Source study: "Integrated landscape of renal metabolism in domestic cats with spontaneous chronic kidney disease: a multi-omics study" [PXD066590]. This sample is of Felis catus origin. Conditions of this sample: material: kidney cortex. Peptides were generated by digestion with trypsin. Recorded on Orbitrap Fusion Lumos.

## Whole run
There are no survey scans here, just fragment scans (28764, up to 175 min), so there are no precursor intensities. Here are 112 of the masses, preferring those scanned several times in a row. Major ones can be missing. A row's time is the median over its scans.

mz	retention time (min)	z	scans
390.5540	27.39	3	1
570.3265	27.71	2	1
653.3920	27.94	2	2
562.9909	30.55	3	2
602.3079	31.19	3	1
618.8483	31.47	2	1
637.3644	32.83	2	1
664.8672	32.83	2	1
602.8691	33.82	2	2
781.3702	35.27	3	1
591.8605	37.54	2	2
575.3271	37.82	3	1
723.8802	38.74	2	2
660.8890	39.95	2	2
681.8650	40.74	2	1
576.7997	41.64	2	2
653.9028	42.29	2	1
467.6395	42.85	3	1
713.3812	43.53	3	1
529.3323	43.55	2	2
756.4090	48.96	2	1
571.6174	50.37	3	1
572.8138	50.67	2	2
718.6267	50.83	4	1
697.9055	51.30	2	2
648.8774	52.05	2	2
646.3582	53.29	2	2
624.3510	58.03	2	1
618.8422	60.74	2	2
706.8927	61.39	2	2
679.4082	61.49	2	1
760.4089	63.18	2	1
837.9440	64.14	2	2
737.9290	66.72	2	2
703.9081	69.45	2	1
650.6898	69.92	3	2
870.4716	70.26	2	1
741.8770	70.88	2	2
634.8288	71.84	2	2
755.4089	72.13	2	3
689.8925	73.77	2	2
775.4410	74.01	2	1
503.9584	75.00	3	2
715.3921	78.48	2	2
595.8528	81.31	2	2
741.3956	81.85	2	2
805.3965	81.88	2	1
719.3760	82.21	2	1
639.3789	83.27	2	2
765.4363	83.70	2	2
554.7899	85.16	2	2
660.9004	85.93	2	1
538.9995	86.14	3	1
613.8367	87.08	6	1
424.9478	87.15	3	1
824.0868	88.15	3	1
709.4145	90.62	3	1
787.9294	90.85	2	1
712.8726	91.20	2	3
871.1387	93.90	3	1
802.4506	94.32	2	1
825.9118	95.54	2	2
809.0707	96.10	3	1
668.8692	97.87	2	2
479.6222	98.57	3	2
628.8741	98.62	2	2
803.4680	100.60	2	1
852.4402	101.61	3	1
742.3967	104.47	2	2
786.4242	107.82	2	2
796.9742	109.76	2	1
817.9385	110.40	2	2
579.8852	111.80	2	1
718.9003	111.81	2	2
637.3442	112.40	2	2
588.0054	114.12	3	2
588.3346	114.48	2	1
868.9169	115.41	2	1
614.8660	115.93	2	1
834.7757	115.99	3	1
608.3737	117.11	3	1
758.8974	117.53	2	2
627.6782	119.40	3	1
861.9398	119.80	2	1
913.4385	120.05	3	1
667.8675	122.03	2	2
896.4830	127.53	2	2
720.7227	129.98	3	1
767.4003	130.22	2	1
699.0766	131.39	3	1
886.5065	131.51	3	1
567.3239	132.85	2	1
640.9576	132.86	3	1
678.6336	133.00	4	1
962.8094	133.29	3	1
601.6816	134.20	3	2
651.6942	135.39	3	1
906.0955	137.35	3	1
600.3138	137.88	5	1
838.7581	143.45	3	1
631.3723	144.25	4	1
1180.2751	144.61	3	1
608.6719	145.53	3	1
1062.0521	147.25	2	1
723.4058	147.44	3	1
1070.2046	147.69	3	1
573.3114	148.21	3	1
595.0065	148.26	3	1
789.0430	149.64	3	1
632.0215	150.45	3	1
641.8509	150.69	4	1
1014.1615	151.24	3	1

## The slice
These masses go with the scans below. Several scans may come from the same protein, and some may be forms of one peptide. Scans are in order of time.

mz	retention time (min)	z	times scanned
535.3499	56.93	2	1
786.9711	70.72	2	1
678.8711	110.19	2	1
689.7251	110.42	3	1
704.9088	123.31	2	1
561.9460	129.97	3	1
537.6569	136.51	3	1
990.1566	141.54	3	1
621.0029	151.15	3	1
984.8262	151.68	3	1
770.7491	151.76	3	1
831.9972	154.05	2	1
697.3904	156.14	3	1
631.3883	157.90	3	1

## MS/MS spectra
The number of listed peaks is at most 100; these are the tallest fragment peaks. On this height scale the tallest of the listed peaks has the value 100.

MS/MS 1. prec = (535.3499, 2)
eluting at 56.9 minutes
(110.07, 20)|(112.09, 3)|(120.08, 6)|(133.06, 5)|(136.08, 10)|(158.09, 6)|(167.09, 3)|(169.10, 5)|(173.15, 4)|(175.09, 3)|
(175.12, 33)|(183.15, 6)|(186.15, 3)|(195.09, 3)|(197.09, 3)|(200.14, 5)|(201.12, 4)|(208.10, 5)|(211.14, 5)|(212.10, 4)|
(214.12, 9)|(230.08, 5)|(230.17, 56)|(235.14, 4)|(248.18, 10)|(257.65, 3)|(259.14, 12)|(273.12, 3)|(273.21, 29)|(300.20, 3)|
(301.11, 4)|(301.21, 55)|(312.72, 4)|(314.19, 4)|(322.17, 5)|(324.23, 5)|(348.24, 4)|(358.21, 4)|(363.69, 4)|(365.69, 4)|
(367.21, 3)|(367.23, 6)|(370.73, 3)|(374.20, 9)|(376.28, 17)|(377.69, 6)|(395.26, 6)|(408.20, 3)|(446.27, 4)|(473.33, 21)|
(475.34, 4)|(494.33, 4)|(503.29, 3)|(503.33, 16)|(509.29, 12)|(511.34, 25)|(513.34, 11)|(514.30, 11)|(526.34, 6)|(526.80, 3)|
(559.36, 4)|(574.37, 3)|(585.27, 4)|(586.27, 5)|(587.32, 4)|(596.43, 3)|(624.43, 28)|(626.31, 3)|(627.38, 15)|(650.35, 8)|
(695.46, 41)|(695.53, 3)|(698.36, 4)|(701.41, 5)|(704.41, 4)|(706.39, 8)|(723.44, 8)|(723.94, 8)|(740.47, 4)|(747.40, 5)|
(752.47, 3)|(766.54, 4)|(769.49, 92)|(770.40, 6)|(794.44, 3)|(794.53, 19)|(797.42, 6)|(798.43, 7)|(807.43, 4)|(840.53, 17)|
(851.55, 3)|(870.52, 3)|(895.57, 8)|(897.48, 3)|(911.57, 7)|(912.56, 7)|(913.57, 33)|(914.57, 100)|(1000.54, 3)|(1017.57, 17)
ID: (tmt)-APIIAVTR
How sure: 99%
Source protein: Pyruvate kinase PKM (PKM, P11979)
Peaks accounted for:
y1	175.12
y4	446.27
y5	559.36
y7	769.49
b1	301.21
b3	511.34
b4	624.43
b5	695.46
b6	794.53
b7	895.57
y1-17	158.09
y2-17	259.14
y3-17	358.21
a1	273.21
a4	596.43
a6	766.54
p-18^2	526.34
internal PII	324.23
internal PIIA	395.26
internal PIIAV	494.33
imm R-17	112.09
tag ion	230.17

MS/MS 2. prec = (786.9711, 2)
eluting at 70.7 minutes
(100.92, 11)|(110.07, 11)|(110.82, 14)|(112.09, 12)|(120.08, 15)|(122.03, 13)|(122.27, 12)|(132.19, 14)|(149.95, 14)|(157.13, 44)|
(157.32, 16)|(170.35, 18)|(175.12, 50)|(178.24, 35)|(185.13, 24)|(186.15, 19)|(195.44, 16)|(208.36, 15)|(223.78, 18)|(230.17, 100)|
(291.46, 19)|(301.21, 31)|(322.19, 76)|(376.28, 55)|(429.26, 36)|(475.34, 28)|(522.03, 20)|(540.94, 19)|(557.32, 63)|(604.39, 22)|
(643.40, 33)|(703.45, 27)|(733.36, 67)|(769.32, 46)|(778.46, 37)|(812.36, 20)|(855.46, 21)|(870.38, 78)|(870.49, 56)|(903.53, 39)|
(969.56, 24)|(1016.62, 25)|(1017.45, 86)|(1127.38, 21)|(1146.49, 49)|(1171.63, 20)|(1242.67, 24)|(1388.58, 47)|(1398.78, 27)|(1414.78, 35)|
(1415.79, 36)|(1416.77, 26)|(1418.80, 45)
ID: (tmt)-AQQLAEVEVK(tmt)
How sure: 99%
Source protein: Major vault protein (MVP, A0ABI7ZBV4)
Peaks accounted for:
y1	376.28
y2	475.34
y3	604.39
y4	703.45
y6	903.53
y7	1016.62
b1	301.21
b2	429.26
b3	557.32
b6	870.49
b7	969.56
p-17^2	778.46
tag ion	230.17
Likely interfering peptide: (tmt)-TAAAVAAQSGILDR/2 at m/z 786.95, with y1 175.12, b5 643.40, y12 1171.63, y13 1242.67, b13 1398.78

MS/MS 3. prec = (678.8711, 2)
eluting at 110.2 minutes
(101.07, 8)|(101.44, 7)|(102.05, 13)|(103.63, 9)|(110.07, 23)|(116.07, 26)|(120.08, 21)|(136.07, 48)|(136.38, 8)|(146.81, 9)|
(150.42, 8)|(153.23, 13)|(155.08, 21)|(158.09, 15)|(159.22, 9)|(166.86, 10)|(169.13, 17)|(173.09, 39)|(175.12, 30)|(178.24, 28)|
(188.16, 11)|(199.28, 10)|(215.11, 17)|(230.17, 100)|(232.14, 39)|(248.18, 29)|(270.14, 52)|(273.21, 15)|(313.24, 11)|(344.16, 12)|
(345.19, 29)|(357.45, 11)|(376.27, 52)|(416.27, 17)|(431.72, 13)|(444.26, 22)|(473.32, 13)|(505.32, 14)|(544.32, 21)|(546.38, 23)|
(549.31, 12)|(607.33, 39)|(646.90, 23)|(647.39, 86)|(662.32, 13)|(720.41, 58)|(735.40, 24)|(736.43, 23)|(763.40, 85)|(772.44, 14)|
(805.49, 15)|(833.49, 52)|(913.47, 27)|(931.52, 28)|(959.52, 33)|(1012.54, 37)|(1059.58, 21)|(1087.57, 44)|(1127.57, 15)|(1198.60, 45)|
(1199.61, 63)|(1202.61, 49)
ID: (tmt)-DVYLLYEGR
How sure: 99%
Source protein: Translational activator of cytochrome c oxidase I (TACO1, A0ABI7X8F8)
Peaks accounted for:
y1	175.12
y2	232.14
y7	913.47
y8	1012.54
b1	345.19
b2	444.26
b3	607.33
b4	720.41
b5	833.49
y1-17	158.09
y2-17	215.11
y3-17	344.16
a2	416.27
imm E	102.05
imm Y	136.07
tag ion	230.17

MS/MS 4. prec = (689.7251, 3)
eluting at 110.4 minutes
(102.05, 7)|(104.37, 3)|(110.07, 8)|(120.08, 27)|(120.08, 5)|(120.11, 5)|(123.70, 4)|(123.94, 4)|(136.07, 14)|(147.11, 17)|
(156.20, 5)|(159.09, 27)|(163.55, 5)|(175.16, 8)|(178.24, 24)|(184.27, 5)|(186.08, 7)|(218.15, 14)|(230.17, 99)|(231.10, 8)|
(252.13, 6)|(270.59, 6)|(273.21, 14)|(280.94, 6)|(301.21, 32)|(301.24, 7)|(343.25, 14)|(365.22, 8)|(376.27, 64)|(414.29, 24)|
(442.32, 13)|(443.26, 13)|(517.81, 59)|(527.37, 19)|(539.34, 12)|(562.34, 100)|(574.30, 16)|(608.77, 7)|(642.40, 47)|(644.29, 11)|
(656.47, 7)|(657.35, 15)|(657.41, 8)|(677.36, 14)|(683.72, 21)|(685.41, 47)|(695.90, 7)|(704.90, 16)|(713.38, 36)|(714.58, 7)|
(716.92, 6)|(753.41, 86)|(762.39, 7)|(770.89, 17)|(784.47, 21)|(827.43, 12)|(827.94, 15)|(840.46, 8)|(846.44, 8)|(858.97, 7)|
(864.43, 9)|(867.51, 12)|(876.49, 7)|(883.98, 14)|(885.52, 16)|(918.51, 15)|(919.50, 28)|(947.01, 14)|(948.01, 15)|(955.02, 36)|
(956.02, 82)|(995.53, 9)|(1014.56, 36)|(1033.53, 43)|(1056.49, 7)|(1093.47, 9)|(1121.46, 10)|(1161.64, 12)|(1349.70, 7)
ID: (tmt)-ALLDFEDK(tmt)N(deam)GEK(tmt)
How sure: 99%
Source protein: Major vault protein (MVP, A0ABI7ZBV4)
Peaks accounted for:
y1	376.27
y3	562.34
y4	677.36
y5^2	517.81
y8^2	713.38
y9^2	770.89
y10^2	827.43
y11^2	883.98
b1	301.21
b2	414.29
b3	527.37
b4	642.40
b6	918.51
b7	1033.53
b8^2	695.90
b9^2	753.41
b11^2	846.44
y9-17^2	762.39
a1	273.21
p-18^3	683.72
imm E	102.05
imm F	120.08
tag ion	230.17
y10^2 M+1	827.94

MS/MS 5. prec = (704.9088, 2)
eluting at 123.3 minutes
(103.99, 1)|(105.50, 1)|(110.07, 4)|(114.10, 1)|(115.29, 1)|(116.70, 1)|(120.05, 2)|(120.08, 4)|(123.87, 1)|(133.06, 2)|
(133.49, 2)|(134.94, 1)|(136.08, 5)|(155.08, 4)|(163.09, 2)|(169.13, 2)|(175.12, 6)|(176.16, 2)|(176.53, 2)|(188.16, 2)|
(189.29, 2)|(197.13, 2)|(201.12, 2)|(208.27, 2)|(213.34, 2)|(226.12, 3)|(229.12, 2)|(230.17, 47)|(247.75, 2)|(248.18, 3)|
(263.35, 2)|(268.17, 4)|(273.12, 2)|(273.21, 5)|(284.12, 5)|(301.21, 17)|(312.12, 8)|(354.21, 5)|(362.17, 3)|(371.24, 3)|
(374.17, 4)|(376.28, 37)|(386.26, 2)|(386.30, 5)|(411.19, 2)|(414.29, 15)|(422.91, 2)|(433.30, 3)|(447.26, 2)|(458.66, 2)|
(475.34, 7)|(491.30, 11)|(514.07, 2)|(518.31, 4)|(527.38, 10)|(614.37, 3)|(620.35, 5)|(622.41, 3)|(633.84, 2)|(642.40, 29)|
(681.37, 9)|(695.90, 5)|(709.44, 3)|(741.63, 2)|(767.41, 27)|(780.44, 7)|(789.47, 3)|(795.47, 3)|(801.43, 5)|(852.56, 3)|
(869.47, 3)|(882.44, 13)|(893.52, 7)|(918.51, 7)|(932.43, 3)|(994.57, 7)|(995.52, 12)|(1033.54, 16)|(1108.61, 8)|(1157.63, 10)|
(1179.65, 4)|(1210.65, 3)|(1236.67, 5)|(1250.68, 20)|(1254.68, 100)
Compared with scan 4, this peptide measures about 658.35 Da lighter. Recurring here: scan 4's b1, b2, b3, b4, b6, b7 and y1.
ID: (tmt)-ALLDFEDK(tmt)
How sure: 99%
Source protein: Major vault protein (MVP, A0ABI7ZBV4)
Peaks accounted for:
y1	376.28
y2	491.30
y3	620.35
y4	767.41
y5	882.44
y6	995.52
y7	1108.61
b1	301.21
b2	414.29
b3	527.38
b4	642.40
b5	789.47
b6	918.51
b7	1033.54
a1	273.21
a2	386.30
p-18^2	695.90
imm F	120.08
tag ion	230.17

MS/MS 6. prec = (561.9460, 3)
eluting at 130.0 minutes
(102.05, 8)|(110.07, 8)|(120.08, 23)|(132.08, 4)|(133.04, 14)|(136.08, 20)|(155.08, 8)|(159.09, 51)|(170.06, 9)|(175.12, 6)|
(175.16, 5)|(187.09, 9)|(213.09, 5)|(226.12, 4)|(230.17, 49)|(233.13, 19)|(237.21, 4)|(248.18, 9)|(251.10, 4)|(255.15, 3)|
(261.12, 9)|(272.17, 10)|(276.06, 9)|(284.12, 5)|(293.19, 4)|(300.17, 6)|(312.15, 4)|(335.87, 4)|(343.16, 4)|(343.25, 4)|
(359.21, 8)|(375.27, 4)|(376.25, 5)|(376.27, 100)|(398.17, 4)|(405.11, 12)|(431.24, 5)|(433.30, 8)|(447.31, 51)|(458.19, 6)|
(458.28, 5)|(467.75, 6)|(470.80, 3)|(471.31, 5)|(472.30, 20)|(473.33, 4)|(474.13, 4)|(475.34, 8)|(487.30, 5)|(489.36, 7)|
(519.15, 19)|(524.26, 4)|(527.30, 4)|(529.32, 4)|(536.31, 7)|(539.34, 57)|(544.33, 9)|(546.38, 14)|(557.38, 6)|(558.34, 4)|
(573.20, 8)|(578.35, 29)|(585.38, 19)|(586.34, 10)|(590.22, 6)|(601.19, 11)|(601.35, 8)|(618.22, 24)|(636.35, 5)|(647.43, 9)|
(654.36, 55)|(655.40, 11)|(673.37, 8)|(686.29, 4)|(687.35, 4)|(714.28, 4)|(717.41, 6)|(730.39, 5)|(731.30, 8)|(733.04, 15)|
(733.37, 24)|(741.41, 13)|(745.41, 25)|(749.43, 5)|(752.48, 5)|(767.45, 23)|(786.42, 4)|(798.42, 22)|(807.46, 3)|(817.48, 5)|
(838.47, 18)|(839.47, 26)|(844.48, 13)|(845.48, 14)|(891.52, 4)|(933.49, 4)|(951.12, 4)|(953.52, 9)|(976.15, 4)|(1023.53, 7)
ID: C(cam)DENVLWLDYK(tmt)
How sure: 99%
Source protein: Pyruvate kinase PKM (PKM, P11979)
Peaks accounted for:
y1	376.27
y2	539.34
y3	654.36
y4	767.45
y5	953.52
b2	276.06
b3	405.11
b4	519.15
b5	618.22
b6	731.30
y3-18	636.35
b5-17	601.19
b6-17	714.28
a1	133.04
a5	590.22
internal ENV	343.16
internal DENV	458.19
imm E	102.05
imm Y	136.08
imm W	159.09
tag ion	230.17

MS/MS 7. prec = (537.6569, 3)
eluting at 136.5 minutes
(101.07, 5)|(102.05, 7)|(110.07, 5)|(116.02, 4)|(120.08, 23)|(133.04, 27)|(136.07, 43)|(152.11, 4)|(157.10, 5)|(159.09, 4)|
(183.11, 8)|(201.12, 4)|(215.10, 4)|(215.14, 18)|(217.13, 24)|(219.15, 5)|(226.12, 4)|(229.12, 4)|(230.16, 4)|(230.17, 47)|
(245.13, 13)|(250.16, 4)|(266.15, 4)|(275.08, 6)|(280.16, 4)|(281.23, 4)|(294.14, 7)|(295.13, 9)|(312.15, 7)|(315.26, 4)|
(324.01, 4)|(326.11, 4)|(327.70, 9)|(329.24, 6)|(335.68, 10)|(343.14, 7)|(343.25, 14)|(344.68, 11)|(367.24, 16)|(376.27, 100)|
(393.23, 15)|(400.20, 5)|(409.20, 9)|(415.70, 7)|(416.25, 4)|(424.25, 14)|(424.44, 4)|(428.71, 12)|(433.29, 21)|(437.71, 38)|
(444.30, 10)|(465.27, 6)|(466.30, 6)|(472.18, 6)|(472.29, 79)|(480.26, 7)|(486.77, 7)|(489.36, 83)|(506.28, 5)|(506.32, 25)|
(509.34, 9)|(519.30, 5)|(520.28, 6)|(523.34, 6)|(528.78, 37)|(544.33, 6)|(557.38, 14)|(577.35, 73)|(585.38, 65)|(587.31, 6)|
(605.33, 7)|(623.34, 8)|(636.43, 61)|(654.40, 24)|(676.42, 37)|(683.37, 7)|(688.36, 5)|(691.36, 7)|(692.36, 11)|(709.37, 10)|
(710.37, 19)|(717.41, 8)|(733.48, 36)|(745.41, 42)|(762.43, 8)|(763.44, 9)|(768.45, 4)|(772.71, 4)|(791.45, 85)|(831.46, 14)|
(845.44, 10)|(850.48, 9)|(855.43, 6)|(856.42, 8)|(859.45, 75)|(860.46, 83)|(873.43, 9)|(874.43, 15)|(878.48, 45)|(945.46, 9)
ID: (tmt)-YLAVDSPFLK(tmt)
How sure: 99%
Source protein: Carnitine palmitoyltransferase 1A (A0ABI8ASE5)
Peaks accounted for:
y1	376.27
y2	489.36
y3	636.43
y4	733.48
y4^2	367.24
b1	393.23
b2	506.32
b3	577.35
b4	676.42
b5	791.45
b6	878.48
a6	850.48
internal VD	215.10
internal PF-28	217.13
internal PF	245.13
imm F	120.08
imm Y	136.07
tag ion	230.17

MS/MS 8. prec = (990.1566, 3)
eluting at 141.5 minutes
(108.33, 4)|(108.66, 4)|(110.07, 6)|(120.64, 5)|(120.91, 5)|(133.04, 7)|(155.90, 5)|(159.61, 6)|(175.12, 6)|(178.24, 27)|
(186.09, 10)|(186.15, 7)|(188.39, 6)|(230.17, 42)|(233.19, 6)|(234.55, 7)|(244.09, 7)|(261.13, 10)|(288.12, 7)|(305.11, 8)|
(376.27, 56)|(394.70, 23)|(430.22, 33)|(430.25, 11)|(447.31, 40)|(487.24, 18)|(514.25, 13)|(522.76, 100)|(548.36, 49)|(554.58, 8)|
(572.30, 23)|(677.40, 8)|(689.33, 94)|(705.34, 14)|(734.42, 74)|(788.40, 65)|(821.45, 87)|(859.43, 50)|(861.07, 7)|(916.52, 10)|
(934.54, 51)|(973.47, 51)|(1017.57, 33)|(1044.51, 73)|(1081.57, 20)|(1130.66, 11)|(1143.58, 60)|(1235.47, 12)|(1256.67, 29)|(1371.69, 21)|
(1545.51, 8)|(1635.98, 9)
ID: (tmt)-AEGSDVANAVLDGADC(cam)IM(ox)LSGETAK(tmt)
How sure: 99%
Source protein: Pyruvate kinase PKM (PKM, P11979)
Peaks accounted for:
y1	376.27
y2	447.31
y3	548.36
y4	677.40
y5	734.42
y6	821.45
y7	934.54
y8	1081.57
b2	430.25
b5	689.33
b6	788.40
b7	859.43
b8	973.47
b9	1044.51
b10	1143.58
b11	1256.67
b12	1371.69
y7-18	916.52
y8-64	1017.57
y9-64	1130.66
internal AN	186.09
internal DGA	244.09
internal IM(ox)	261.13
internal GET	288.12
imm C(cam)	133.04
tag ion	230.17

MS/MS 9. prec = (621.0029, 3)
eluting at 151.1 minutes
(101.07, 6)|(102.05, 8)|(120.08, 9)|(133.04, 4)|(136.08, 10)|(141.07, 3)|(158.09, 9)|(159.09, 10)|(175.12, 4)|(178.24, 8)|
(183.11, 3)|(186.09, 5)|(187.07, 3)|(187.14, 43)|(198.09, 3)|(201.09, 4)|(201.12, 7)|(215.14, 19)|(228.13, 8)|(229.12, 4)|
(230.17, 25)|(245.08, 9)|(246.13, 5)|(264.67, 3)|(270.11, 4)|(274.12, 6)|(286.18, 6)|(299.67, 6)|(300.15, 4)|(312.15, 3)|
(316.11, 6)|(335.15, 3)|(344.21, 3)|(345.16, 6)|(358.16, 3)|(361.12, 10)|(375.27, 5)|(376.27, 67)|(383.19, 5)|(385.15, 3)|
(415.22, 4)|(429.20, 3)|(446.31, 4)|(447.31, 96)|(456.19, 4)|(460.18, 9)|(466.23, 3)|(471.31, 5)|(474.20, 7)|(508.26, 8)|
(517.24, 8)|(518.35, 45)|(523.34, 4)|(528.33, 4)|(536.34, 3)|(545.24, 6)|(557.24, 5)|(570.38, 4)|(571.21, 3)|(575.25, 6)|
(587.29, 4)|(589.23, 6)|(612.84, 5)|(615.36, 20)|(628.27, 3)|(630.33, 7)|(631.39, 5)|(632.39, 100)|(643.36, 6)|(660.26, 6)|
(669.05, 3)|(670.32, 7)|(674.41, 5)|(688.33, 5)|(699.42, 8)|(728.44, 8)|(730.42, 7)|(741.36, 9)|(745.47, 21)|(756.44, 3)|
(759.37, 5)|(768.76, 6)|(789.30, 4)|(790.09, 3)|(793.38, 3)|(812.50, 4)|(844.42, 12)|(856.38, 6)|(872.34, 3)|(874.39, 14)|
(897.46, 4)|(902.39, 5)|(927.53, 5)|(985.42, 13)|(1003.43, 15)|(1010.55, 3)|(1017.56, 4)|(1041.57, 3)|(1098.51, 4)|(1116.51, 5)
ID: TIAEC(cam)LADELINAAK(tmt)
How sure: 99%
Source protein: Small ribosomal subunit protein uS7 (RPS5, A0ABI8APY7)
Peaks accounted for:
y1	376.27
y2	447.31
y3	518.35
y4	632.39
y5	745.47
b2	215.14
b3	286.18
b4	415.22
b5	575.25
b6	688.33
b7	759.37
b8	874.39
b9	1003.43
b10	1116.51
y4-17	615.36
y5-17	728.44
b5-18	557.24
b6-18	670.32
b7-18	741.36
b8-18	856.38
b9-18	985.42
b10-18	1098.51
a2	187.14
internal NA-28	158.09
internal NA	186.09
internal AD	187.07
internal AE	201.09
internal IN	228.13
internal DE	245.08
internal C(cam)L-28	246.13
internal C(cam)L	274.12
internal LAD	300.15
internal ADE	316.11
internal C(cam)LA	345.16
internal DEL	358.16
internal AEC(cam)	361.12
internal LADE	429.20
internal C(cam)LAD	460.18
internal IAEC(cam)	474.20
imm E	102.05
imm C(cam)	133.04
tag ion	230.17

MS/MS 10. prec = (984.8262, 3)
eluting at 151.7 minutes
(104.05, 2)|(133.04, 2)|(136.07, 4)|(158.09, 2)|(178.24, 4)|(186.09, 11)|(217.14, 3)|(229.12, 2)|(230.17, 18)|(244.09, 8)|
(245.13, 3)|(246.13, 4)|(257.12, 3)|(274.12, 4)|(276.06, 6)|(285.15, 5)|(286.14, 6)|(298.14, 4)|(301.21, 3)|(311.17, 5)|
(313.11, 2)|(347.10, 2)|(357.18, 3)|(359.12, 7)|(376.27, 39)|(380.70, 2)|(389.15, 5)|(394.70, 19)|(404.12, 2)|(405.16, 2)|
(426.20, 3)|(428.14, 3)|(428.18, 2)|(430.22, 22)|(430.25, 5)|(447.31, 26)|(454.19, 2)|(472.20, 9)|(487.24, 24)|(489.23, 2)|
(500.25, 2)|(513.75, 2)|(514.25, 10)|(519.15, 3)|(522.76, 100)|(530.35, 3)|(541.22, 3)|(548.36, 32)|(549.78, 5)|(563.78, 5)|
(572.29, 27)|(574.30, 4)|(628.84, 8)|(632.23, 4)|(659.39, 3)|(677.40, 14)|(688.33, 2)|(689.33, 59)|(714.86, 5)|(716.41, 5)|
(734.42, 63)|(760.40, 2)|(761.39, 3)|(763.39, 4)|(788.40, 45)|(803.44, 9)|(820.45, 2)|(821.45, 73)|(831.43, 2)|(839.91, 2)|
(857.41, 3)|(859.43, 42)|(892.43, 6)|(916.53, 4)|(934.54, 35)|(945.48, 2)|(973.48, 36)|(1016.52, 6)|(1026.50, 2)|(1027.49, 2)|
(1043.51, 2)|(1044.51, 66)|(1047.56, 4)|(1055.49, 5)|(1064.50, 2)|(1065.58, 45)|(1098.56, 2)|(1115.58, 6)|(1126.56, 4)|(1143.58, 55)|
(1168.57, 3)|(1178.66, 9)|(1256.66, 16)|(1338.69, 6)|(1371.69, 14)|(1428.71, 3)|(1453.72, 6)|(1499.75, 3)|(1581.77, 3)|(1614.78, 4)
Compared with scan 8, this peptide measures about 15.99 Da lighter. Shared peaks include that scan's b12, y1, y2, y3, y4, y5, y6 and y7. Moved by the same mass: scan 8's y8 to 1065.58.
ID: (tmt)-AEGSDVANAVLDGADC(cam)IMLSGETAK(tmt)
How sure: 99%
Source protein: Pyruvate kinase PKM (PKM, P11979)
Peaks accounted for:
y1	376.27
y2	447.31
y3	548.36
y4	677.40
y5	734.42
y6	821.45
y7	934.54
y8	1065.58
y9	1178.66
y10	1338.69
y11	1453.72
y13	1581.77
b1	301.21
b2	430.25
b4	574.30
b5	689.33
b6	788.40
b7	859.43
b8	973.48
b9	1044.51
b10	1143.58
b11	1256.66
b12	1371.69
b13	1428.71
b14	1499.75
b15	1614.78
y3-18	530.35
y4-18	659.39
y5-18	716.41
y6-18	803.44
y7-18	916.53
y8-18	1047.56
b9-18	1026.50
b9-17	1027.49
b10-17	1126.56
a6	760.40
a7	831.43
a8	945.48
a9	1016.52
a10	1115.58
internal AN-28	158.09
internal AN	186.09
internal IM-28	217.14
internal LD	229.12
internal DGA	244.09
internal IM	245.13
internal C(cam)I-28	246.13
internal ANA	257.12
internal C(cam)I	274.12
internal DC(cam)	276.06
internal VAN	285.15
internal DVA	286.14
internal ADC(cam)	347.10
internal LDGA	357.18
internal DGAD	359.12
internal DC(cam)I	389.15
internal GADC(cam)	404.12
internal C(cam)IM	405.16
imm M	104.05
imm C(cam)	133.04
tag ion	230.17

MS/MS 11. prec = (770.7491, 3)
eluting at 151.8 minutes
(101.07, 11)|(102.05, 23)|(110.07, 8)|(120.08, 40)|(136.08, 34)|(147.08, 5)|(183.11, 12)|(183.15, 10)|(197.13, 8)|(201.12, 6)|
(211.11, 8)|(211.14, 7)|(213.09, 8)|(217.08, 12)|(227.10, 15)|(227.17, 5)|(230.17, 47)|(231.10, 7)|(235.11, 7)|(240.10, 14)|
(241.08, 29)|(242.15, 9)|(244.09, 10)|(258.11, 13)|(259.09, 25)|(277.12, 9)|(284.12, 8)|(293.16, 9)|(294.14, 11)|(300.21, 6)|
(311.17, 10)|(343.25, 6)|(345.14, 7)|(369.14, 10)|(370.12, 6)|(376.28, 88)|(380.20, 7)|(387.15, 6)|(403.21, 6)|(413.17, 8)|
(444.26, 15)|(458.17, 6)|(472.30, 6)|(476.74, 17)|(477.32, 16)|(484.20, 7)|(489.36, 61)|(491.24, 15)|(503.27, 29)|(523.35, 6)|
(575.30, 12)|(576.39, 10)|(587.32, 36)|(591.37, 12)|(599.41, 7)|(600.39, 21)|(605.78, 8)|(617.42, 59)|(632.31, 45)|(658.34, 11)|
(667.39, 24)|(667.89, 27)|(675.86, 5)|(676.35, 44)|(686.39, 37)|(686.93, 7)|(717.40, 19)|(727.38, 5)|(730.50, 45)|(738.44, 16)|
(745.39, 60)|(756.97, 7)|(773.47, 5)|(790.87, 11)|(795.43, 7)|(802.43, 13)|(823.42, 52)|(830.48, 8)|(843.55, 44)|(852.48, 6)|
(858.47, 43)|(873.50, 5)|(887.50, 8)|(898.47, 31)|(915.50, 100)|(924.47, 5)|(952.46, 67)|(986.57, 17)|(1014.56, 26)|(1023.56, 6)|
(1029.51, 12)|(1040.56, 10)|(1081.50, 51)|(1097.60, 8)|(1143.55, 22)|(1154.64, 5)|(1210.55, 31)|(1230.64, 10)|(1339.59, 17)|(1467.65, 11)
ID: (tmt)-VDMTFEEEEQLLQLK(tmt)
How sure: 99%
Source protein: peptidylprolyl isomerase (FKBP8, A0ABI8AP23)
Peaks accounted for:
y1	376.28
y2	489.36
y3	617.42
y4	730.50
b2	444.26
b3	575.30
b4	676.35
b5	823.42
b6	952.46
b7	1081.50
b8	1210.55
b9	1339.59
b10	1467.65
y3-18	599.41
y3-17	600.39
b4-18	658.34
a5	795.43
a6	924.47
internal EEQ-18	369.14
internal EEQ	387.15
imm Q	101.07
imm E	102.05
imm F	120.08
tag ion	230.17

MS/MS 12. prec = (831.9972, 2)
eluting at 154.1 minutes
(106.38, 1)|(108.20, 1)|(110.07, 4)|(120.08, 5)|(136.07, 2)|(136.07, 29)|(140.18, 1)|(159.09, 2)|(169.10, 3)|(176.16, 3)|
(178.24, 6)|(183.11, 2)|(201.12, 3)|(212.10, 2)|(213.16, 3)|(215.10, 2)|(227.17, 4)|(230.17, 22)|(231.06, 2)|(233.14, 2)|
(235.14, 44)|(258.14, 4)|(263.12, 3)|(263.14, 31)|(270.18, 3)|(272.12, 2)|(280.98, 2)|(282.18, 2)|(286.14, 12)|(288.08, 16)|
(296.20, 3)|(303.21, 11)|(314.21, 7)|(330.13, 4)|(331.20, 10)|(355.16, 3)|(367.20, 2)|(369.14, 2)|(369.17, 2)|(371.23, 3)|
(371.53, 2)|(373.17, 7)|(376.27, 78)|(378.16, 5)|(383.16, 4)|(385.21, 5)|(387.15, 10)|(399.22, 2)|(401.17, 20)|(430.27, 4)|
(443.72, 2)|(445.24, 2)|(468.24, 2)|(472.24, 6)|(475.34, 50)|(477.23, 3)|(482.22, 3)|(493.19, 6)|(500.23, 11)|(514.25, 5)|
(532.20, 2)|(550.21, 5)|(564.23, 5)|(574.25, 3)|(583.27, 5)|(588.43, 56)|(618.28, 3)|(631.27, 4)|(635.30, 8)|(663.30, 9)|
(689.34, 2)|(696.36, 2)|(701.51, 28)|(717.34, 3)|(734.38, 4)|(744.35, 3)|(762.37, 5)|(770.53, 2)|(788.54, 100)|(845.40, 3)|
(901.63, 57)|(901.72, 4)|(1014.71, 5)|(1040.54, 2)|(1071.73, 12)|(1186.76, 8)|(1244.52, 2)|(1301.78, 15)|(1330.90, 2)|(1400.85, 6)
ID: VYVDDGLISLLVK(tmt)
How sure: 99%
Source protein: Pyruvate kinase PKM (PKM, P11979)
Peaks accounted for:
y1	376.27
y2	475.34
y3	588.43
y4	701.51
y5	788.54
y6	901.63
y7	1014.71
y8	1071.73
y9	1186.76
y10	1301.78
y11	1400.85
b2	263.14
b4	477.23
b7	762.37
y5-18	770.53
b5-18	574.25
b6-18	631.27
b7-18	744.35
a2	235.14
a7	734.38
internal IS-18	183.11
internal IS	201.12
internal LV	213.16
internal VD	215.10
internal LI	227.17
internal DD	231.06
internal DGL	286.14
internal DDG	288.08
internal LIS-18	296.20
internal LIS	314.21
internal VDD	330.13
internal GLIS	371.23
internal YVD	378.16
internal VDDG	387.15
internal DGLI	399.22
internal DDGL	401.17
internal YVDD	493.19
imm Y	136.07
tag ion	230.17

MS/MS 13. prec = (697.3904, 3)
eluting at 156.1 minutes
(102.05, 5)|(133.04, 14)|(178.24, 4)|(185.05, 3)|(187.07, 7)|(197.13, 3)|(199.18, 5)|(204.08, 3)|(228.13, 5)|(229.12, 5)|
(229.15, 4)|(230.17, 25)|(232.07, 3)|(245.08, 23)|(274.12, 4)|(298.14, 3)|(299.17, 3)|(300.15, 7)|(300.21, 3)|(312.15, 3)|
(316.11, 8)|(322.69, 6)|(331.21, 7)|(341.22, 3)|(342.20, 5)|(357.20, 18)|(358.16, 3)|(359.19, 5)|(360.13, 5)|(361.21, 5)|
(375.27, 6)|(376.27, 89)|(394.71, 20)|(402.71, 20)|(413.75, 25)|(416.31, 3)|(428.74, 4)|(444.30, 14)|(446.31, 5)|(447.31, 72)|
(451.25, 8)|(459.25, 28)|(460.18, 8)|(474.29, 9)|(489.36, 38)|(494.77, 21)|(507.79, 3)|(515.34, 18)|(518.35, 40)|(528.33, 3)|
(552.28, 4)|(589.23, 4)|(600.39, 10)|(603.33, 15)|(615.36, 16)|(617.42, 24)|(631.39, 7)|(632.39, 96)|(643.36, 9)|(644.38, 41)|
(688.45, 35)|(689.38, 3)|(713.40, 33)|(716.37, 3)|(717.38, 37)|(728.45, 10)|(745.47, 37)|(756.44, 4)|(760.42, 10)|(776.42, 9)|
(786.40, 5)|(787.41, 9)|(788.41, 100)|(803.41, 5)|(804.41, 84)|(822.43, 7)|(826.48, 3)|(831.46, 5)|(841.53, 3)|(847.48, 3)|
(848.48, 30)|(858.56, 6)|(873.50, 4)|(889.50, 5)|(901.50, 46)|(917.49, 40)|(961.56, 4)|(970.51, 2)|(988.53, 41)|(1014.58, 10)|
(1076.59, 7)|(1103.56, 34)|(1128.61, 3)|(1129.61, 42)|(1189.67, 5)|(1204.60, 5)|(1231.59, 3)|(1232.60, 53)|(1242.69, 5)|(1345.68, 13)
Against scan 9, this peptide measures about 229.16 Da heavier. The peaks in common include that scan's y1, y2, y3, y4 and y5. Shifted by that mass: scan 9's b2 to 444.30, b3 to 515.34, b4 to 644.38, b5 to 804.41, b6 to 917.49.
ID: (tmt)-TIAEC(cam)LADELINAAK(tmt)
How sure: 99%
Source protein: Small ribosomal subunit protein uS7 (RPS5, A0ABI8APY7)
Peaks accounted for:
y1	376.27
y2	447.31
y3	518.35
y4	632.39
y5	745.47
y6	858.56
y12^2	788.41
b2	444.30
b3	515.34
b4	644.38
b5	804.41
b6	917.49
b7	988.53
b8	1103.56
b9	1232.60
b10	1345.68
y4-17	615.36
y5-17	728.45
y6-17	841.53
b5-18	786.40
b7-18	970.51
a2	416.31
a5	776.42
a6	889.50
a9	1204.60
internal AD	187.07
internal IN	228.13
internal DE	245.08
internal C(cam)L	274.12
internal INA	299.17
internal LAD	300.15
internal ADE	316.11
internal LIN	341.22
internal DEL	358.16
internal C(cam)LAD	460.18
imm E	102.05
imm C(cam)	133.04
tag ion	230.17

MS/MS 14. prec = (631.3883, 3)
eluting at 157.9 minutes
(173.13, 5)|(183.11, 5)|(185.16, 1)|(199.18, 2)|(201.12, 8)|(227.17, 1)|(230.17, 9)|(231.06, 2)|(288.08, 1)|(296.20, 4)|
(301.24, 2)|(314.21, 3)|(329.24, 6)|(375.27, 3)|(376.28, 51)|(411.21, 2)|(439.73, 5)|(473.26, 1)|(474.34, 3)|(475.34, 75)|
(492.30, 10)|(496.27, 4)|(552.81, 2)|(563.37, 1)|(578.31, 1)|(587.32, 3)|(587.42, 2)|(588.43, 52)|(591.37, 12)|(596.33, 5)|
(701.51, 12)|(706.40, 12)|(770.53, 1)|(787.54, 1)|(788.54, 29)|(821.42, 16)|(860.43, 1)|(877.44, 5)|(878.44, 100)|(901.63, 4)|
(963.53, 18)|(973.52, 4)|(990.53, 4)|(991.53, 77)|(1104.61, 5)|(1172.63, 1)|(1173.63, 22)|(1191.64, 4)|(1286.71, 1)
Relative to scan 12, the neutral mass is about 229.16 Da heavier. Recurring here: scan 12's y1, y2, y3, y4, y5 and y6. Moved by the same mass: scan 12's b2 to 492.30, b4 to 706.40, b7 to 991.53.
ID: (tmt)-VYVDDGLISLLVK(tmt)
How sure: 99%
Source protein: Pyruvate kinase PKM (PKM, P11979)
Peaks accounted for:
y1	376.28
y2	475.34
y3	588.43
y4	701.51
y5	788.54
y6	901.63
b1	329.24
b2	492.30
b3	591.37
b4	706.40
b5	821.42
b6	878.44
b7	991.53
b8	1104.61
b9	1191.64
y5-18	770.53
b6-18	860.43
b7-18	973.52
b9-18	1173.63
b10-18	1286.71
a1	301.24
a3	563.37
a7	963.53
internal IS-28	173.13
internal IS-18	183.11
internal LI-28	199.18
internal IS	201.12
internal LI	227.17
internal DD	231.06
internal DDG	288.08
internal LIS-18	296.20
internal LIS	314.21
tag ion	230.17

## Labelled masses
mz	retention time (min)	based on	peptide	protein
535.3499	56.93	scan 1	(tmt)-APIIAVTR	PKM
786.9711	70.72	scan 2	(tmt)-AQQLAEVEVK(tmt)	MVP
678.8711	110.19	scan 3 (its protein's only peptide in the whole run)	(tmt)-DVYLLYEGR	TACO1 (rests on one peptide)
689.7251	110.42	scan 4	(tmt)-ALLDFEDK(tmt)N(deam)GEK(tmt)	MVP
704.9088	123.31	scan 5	(tmt)-ALLDFEDK(tmt)	MVP
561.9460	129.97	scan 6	C(cam)DENVLWLDYK(tmt)	PKM
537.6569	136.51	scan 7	(tmt)-YLAVDSPFLK(tmt)	Carnitine palmitoyltransferase 1A (A0ABI8ASE5)
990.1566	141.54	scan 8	(tmt)-AEGSDVANAVLDGADC(cam)IM(ox)LSGETAK(tmt)	PKM
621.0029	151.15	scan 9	TIAEC(cam)LADELINAAK(tmt)	RPS5
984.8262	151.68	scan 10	(tmt)-AEGSDVANAVLDGADC(cam)IMLSGETAK(tmt)	PKM
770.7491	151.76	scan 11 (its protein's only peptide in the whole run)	(tmt)-VDMTFEEEEQLLQLK(tmt)	FKBP8 (rests on one peptide)
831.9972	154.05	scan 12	VYVDDGLISLLVK(tmt)	PKM
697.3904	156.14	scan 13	(tmt)-TIAEC(cam)LADELINAAK(tmt)	RPS5
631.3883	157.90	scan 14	(tmt)-VYVDDGLISLLVK(tmt)	PKM

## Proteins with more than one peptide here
- Scans 1, 6, 8, 10, 12 and 14: 4 peptides of Pyruvate kinase PKM (PKM, P11979). These scans cover residues 152-162, 174-186, 343-367 and 448-455 of its 531 residues.
- Scans 2, 4 and 5: 3 peptides of Major vault protein (MVP, A0ABI7ZBV4). These scans cover residues 125-136 and 784-793 of its 890 residues.